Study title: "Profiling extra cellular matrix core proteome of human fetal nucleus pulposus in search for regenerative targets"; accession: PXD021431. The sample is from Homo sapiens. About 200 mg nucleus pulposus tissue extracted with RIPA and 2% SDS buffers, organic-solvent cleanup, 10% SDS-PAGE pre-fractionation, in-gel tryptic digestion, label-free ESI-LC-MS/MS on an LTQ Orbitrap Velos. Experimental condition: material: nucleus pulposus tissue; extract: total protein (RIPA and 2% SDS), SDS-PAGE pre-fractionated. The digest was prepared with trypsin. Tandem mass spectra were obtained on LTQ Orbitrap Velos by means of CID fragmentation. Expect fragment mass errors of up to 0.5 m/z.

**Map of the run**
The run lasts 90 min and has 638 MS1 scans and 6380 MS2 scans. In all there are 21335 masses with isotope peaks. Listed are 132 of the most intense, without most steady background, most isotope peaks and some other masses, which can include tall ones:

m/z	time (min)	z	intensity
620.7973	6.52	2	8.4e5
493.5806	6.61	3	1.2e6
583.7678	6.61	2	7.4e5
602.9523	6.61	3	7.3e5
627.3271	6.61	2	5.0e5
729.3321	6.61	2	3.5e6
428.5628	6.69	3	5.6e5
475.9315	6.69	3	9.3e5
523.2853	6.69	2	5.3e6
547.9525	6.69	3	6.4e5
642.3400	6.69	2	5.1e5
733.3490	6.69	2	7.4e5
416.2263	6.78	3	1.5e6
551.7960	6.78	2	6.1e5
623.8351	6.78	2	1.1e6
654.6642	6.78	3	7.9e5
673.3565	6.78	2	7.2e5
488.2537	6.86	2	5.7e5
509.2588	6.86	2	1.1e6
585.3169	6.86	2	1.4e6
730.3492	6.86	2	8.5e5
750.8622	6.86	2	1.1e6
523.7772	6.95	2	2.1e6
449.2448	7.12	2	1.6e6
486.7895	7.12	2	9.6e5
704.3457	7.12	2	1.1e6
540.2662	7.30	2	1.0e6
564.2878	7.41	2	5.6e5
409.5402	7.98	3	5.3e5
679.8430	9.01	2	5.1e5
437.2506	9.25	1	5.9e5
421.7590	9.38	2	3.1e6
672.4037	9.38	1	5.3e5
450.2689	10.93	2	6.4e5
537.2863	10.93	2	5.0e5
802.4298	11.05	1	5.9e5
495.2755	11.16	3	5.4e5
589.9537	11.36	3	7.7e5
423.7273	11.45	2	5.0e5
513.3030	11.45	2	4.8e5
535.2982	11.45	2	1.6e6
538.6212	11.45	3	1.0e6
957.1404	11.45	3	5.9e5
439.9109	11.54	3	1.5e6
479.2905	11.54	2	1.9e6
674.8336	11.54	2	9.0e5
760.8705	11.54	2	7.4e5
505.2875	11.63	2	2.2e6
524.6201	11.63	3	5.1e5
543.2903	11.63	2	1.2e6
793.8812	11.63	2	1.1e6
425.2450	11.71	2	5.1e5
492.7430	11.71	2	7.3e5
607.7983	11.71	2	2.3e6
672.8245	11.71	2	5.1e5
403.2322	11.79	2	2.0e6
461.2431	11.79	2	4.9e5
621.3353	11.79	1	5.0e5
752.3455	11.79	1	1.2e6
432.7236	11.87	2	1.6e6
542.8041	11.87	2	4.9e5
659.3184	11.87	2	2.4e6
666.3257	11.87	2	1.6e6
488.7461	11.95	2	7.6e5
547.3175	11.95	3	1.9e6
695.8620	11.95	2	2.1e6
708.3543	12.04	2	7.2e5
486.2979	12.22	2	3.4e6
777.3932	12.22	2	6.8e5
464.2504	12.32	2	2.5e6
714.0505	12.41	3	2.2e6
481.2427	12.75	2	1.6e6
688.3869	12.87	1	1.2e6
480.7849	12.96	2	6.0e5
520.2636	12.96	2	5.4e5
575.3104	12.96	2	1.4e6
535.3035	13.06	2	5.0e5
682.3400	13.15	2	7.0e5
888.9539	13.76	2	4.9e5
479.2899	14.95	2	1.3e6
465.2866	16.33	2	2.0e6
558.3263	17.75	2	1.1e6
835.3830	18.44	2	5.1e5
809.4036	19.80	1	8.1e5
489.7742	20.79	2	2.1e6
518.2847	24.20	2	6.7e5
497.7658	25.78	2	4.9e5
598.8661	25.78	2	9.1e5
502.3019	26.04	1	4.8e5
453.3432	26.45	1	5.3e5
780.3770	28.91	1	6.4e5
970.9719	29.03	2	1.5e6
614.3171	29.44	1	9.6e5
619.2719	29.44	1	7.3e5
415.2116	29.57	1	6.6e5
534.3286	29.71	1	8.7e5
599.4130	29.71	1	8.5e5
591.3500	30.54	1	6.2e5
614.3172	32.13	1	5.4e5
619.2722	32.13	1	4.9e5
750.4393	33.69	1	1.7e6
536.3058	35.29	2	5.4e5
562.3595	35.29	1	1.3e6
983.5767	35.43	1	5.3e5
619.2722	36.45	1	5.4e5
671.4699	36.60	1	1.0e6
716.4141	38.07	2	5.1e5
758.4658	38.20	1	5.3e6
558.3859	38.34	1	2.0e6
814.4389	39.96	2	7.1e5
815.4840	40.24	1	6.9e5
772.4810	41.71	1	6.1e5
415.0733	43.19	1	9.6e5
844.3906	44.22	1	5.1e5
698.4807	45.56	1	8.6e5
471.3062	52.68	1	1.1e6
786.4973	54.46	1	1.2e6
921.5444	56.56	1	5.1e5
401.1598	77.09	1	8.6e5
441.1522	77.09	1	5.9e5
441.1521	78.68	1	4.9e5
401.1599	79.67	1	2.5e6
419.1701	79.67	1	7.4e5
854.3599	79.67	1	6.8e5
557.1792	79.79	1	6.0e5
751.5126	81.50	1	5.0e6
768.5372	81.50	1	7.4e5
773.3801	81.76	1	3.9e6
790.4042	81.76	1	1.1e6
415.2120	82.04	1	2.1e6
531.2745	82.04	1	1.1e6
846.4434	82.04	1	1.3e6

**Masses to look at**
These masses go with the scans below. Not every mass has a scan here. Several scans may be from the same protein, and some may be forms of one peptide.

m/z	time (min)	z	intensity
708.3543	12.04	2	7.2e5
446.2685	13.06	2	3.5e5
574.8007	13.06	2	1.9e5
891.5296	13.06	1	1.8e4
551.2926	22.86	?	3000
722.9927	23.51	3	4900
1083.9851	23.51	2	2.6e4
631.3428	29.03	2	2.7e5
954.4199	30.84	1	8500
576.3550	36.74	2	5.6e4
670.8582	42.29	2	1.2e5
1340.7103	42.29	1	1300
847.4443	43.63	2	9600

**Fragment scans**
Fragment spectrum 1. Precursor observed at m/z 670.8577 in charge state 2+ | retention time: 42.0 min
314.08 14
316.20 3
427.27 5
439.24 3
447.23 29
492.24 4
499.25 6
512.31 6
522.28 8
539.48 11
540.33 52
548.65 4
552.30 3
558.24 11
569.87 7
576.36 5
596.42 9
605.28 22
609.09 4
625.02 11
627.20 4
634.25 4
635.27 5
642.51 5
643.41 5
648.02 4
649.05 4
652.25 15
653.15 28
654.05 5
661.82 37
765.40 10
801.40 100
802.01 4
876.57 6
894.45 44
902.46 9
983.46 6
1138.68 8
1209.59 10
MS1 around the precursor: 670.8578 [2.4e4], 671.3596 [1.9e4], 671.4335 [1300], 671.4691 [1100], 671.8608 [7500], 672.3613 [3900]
Candidate peptides:
* ILPDTPQEPFAL	0.99
Protein: Collagen alpha-1(XIV) chain (COL14A1, Q05707)
Peak identities:
  447.23 y4
  576.36 y5
  801.40 y7
  902.46 y8
  439.24 b4
  540.33 b5
  765.40 b7
  894.45 b8
  1138.68 b10
  1209.59 b11
  558.24 y5-H2O
  522.28 b5-H2O
  876.57 b8-H2O
  512.31 a5
  661.82 prec-H2O^2

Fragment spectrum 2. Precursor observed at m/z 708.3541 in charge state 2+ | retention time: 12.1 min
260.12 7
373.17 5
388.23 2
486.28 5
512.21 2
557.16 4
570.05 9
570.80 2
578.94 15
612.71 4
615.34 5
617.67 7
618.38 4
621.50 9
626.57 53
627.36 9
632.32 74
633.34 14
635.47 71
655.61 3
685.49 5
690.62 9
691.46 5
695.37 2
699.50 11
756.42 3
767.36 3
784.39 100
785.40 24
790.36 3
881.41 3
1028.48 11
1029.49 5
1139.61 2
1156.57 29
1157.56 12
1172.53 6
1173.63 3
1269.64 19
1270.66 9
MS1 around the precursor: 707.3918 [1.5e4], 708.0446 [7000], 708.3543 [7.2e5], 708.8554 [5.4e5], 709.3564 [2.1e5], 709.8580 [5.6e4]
Candidate peptides:
* SRGPGGNSAPFQLQ	0.99
Protein: Collagen alpha-1(XIV) chain (COL14A1, Q05707)
Peak identities:
  260.12 y2
  388.23 y3
  632.32 y5
  790.36 y7
  1172.53 y12
  512.21 b6
  784.39 b9
  881.41 b10
  1028.48 b11
  1156.57 b12
  578.94 b12^2
  1269.64 b13
  635.47 b13^2
  615.34 y5-NH3
  695.37 b8-H2O
  767.36 b9-NH3
  1139.61 b12-NH3
  756.42 a9
  699.50 prec-H2O^2
  633.34 y5 isotope
  785.40 b9 isotope
  1029.49 b11 isotope
  1157.56 b12 isotope
  1173.63 y12 isotope
  1270.66 b13 isotope

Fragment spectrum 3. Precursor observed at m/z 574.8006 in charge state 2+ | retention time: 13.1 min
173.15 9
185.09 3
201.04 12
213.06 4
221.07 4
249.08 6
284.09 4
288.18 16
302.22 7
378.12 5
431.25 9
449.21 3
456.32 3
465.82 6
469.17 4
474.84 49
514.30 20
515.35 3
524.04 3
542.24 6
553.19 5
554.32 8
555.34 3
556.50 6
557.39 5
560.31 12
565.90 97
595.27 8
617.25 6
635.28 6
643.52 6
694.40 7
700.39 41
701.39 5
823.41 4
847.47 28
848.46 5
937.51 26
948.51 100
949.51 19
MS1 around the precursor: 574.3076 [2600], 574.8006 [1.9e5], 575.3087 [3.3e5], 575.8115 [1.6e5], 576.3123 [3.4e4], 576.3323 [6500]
Candidate peptides:
* TVTFEGPEIR	0.99
Protein: Collagen alpha-1(XIV) chain (COL14A1, Q05707)
Peak identities:
  288.18 y2
  514.30 y4
  700.39 y6
  847.47 y7
  948.51 y8
  474.84 y8^2
  201.04 b2
  302.22 b3
  449.21 b4
  635.28 b6
  554.32 y5-NH3
  284.09 b3-H2O
  431.25 b4-H2O
  560.31 b5-H2O
  617.25 b6-H2O
  173.15 a2
  565.90 prec-H2O^2
  515.35 y4 isotope
  555.34 y5-NH3 isotope
  701.39 y6 isotope
  848.46 y7 isotope
  949.51 y8 isotope

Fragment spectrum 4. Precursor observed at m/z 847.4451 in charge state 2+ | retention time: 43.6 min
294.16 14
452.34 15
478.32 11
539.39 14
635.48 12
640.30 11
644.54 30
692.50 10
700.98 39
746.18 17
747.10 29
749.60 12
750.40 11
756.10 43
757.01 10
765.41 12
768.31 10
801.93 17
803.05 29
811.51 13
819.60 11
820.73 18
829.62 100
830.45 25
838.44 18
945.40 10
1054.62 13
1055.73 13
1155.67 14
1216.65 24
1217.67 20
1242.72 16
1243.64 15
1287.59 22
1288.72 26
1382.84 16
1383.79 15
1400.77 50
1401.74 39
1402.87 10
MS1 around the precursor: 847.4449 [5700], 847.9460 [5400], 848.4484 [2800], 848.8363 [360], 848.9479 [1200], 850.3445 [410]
Candidate peptides:
* IQPLSTGTM[Oxidation]TGLAIQF	0.90
Protein: Matrilin-1 (MATN1, P21941)
Peak identities:
  294.16 y2
  478.32 y4
  749.60 y7
  1054.62 y10
  1155.67 y11
  1242.72 y12
  452.34 b4
  539.39 b5
  640.30 b6
  945.40 b9
  1216.65 b12
  1287.59 b13
  1400.77 b14
  1382.84 b14-H2O
  838.44 prec-H2O^2
  1217.67 b12 isotope
  1243.64 y12 isotope
  1401.74 b14 isotope

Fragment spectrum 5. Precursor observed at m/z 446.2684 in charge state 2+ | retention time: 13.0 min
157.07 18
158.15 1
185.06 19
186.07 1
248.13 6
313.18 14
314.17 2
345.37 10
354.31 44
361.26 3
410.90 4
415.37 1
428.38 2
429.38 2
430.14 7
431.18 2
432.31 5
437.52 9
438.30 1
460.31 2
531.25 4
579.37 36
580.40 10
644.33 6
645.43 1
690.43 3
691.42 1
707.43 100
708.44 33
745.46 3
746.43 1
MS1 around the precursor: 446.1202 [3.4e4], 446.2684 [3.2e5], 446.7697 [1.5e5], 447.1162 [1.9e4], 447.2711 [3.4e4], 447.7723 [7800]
Candidate peptides:
* AIQFAITK	0.99
Protein: Matrilin-1 (MATN1, P21941)
Peak identities:
  248.13 y2
  361.26 y3
  579.37 y5
  707.43 y6
  354.31 y6^2
  410.90 y7^2
  185.06 b2
  313.18 b3
  460.31 b4
  531.25 b5
  644.33 b6
  745.46 b7
  690.43 y6-NH3
  345.37 y6-H2O^2
  157.07 a2
  437.52 prec-H2O^2
  580.40 y5 isotope
  645.43 b6 isotope
  691.42 y6-NH3 isotope
  708.44 y6 isotope
  746.43 b7 isotope

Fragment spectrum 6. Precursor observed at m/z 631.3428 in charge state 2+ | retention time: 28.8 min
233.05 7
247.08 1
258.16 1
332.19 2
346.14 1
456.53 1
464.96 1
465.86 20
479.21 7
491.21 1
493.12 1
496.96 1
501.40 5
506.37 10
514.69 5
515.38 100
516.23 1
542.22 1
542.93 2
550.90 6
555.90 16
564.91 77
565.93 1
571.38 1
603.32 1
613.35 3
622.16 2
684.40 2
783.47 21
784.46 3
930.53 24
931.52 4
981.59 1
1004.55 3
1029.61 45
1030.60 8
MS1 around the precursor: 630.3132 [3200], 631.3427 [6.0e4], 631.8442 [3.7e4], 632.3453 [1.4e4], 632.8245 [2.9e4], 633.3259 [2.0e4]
Candidate peptides:
* TRPTDLVFVVD	0.99
Protein: Matrilin-1 (MATN1, P21941)
Peak identities:
  233.05 y2
  332.19 y3
  479.21 y4
  1004.55 y9
  258.16 b2
  684.40 b6
  783.47 b7
  930.53 b8
  465.86 b8^2
  1029.61 b9
  515.38 b9^2
  564.91 b10^2
  506.37 b9-H2O^2
  555.90 b10-H2O^2
  784.46 b7 isotope
  931.52 b8 isotope
  1030.60 b9 isotope

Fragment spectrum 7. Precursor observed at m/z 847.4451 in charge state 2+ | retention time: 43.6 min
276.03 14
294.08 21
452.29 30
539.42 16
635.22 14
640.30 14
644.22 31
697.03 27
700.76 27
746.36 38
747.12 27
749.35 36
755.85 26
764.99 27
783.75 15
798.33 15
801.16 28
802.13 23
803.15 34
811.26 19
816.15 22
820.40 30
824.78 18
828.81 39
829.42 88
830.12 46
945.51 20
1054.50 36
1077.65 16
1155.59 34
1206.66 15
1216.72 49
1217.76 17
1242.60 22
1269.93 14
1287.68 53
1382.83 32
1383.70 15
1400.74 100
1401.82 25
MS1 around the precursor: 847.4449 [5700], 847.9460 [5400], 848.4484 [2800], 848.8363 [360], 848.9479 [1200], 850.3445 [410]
The same precursor as scan 4 and at about the same time. Shared peaks include scan 4's b12, b13, b14, y2, y7, y10, y11 and y12.
Candidate peptides:
* IQPLSTGTM[Oxidation]TGLAIQF	0.99
Protein: Matrilin-1 (MATN1, P21941)
Peak identities:
  294.08 y2
  749.35 y7
  1054.50 y10
  1155.59 y11
  1242.60 y12
  452.29 b4
  539.42 b5
  640.30 b6
  798.33 b8
  945.51 b9
  1216.72 b12
  1287.68 b13
  1400.74 b14
  276.03 y2-H2O
  1382.83 b14-H2O
  1217.76 b12 isotope
  1401.82 b14 isotope

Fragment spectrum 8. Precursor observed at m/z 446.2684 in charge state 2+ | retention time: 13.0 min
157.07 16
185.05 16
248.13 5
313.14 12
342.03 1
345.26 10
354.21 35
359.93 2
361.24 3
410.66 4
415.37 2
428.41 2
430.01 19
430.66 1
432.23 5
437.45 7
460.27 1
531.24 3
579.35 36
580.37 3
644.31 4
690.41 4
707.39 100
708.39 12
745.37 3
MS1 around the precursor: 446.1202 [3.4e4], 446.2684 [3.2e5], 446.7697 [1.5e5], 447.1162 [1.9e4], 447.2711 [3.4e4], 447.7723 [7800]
Same precursor as scan 5 and at about the same time. Shared peaks include that scan's b6, b7, y2, y3, y5, y6, y6^2 and y7^2.
Candidate peptides:
* AIQFAITK	0.99
Protein: Matrilin-1 (MATN1, P21941)
Peak identities:
  248.13 y2
  361.24 y3
  579.35 y5
  707.39 y6
  354.21 y6^2
  410.66 y7^2
  185.05 b2
  313.14 b3
  460.27 b4
  531.24 b5
  644.31 b6
  745.37 b7
  690.41 y6-NH3
  345.26 y6-H2O^2
  157.07 a2
  437.45 prec-H2O^2
  580.37 y5 isotope
  708.39 y6 isotope

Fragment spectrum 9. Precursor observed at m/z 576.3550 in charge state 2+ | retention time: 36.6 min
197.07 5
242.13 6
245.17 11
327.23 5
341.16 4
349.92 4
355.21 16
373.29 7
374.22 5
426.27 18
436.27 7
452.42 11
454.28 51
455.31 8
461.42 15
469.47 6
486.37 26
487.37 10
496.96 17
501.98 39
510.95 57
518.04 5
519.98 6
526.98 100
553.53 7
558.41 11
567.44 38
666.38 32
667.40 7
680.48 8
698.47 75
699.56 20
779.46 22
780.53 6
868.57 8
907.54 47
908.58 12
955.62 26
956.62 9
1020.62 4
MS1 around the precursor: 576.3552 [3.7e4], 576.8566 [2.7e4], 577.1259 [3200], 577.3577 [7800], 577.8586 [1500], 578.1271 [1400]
Candidate peptides:
* VPSGLPDLKLL	0.99
Protein: Biglycan (BGN, P21810)
Peak identities:
  245.17 y2
  373.29 y3
  486.37 y4
  698.47 y6
  349.92 y6^2
  868.57 y8
  955.62 y9
  526.98 y10^2
  197.07 b2
  341.16 b4
  454.28 b5
  666.38 b7
  779.46 b8
  907.54 b9
  1020.62 b10
  510.95 b10^2
  355.21 y3-H2O
  680.48 y6-H2O
  436.27 b5-H2O
  426.27 a5 or y8-H2O^2
  567.44 prec-H2O^2
  455.31 b5 isotope
  487.37 y4 isotope
  667.40 b7 isotope
  699.56 y6 isotope
  780.53 b8 isotope
  908.58 b9 isotope
  956.62 y9 isotope

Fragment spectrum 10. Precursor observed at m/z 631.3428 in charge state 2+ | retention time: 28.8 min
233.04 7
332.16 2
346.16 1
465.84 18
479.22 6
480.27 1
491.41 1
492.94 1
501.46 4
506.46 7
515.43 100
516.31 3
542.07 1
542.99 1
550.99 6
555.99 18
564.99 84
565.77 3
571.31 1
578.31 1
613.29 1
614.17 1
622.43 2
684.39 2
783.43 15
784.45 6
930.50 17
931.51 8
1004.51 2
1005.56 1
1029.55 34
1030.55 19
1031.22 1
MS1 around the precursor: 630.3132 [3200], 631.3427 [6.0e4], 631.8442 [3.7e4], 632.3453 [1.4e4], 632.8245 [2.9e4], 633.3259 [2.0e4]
The same precursor as scan 6 and at about the same time. Recurring here: scan 6's b8^2, b9, b9^2, b10^2, y2, y3, y4 and y9.
Candidate peptides:
* TRPTDLVFVVD	0.99
Protein: Matrilin-1 (MATN1, P21941)
Peak identities:
  233.04 y2
  332.16 y3
  479.22 y4
  1004.51 y9
  571.31 b5
  684.39 b6
  783.43 b7
  930.50 b8
  465.84 b8^2
  1029.55 b9
  515.43 b9^2
  564.99 b10^2
  506.46 b9-H2O^2
  555.99 b10-H2O^2
  480.27 y4 isotope
  784.45 b7 isotope
  931.51 b8 isotope
  1005.56 y9 isotope
  1030.55 b9 isotope

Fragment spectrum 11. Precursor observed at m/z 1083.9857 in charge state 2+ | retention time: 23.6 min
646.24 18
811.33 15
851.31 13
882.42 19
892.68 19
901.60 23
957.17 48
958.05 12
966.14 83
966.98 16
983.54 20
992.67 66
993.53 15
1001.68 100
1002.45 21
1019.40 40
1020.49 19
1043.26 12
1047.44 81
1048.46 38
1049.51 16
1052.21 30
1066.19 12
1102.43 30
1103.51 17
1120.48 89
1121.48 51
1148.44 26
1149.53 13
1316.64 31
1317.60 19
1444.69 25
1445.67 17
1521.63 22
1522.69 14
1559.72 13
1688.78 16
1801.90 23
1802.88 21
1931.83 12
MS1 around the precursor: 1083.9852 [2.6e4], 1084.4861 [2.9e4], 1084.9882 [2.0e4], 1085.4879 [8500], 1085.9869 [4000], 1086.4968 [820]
Candidate peptides:
* APHPDQPEFTPVQDELEAM[Oxidation]	0.99
Protein: Collagen alpha-1(XIV) chain (COL14A1, Q05707)
Peak identities:
  851.31 y7
  1047.44 y9
  1148.44 y10
  1521.63 y13
  646.24 b6
  1019.40 b9
  1120.48 b10
  1316.64 b12
  1444.69 b13
  1559.72 b14
  1688.78 b15
  1801.90 b16
  901.60 b16^2
  966.14 b17^2
  1001.68 b18^2
  1102.43 b10-H2O
  1020.49 b9 isotope
  1048.46 y9 isotope
  1103.51 b10-H2O isotope
  1121.48 b10 isotope
  1149.53 y10 isotope
  1317.60 b12 isotope
  1445.67 b13 isotope
  1522.69 y13 isotope
  1802.88 b16 isotope

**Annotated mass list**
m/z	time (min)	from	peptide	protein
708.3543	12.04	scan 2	SRGPGGNSAPFQLQ	COL14A1
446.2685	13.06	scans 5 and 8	AIQFAITK	MATN1
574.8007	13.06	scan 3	TVTFEGPEIR	COL14A1
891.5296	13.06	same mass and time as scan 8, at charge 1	AIQFAITK	MATN1
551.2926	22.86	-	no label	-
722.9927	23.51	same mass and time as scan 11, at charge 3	APHPDQPEFTPVQDELEAM[Oxidation]	COL14A1
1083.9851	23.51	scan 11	APHPDQPEFTPVQDELEAM[Oxidation]	COL14A1
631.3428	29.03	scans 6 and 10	TRPTDLVFVVD	MATN1
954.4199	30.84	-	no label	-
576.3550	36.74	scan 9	VPSGLPDLKLL	BGN
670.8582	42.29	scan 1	ILPDTPQEPFAL	COL14A1
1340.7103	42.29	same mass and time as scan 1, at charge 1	ILPDTPQEPFAL	COL14A1
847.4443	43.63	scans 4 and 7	IQPLSTGTM[Oxidation]TGLAIQF	MATN1

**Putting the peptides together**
- Scans 1, 2, 3 and 11: 4 peptides of Collagen alpha-1(XIV) chain (COL14A1, Q05707). These scans cover residues 1294-1305, 1341-1350, 1403-1416 and 1771-1789 of its 1796 residues.
- Scans 4, 5, 6, 7, 8 and 10: 3 peptides of Matrilin-1 (MATN1, P21941). These scans cover residues 37-47 and 111-130 of its 496 residues.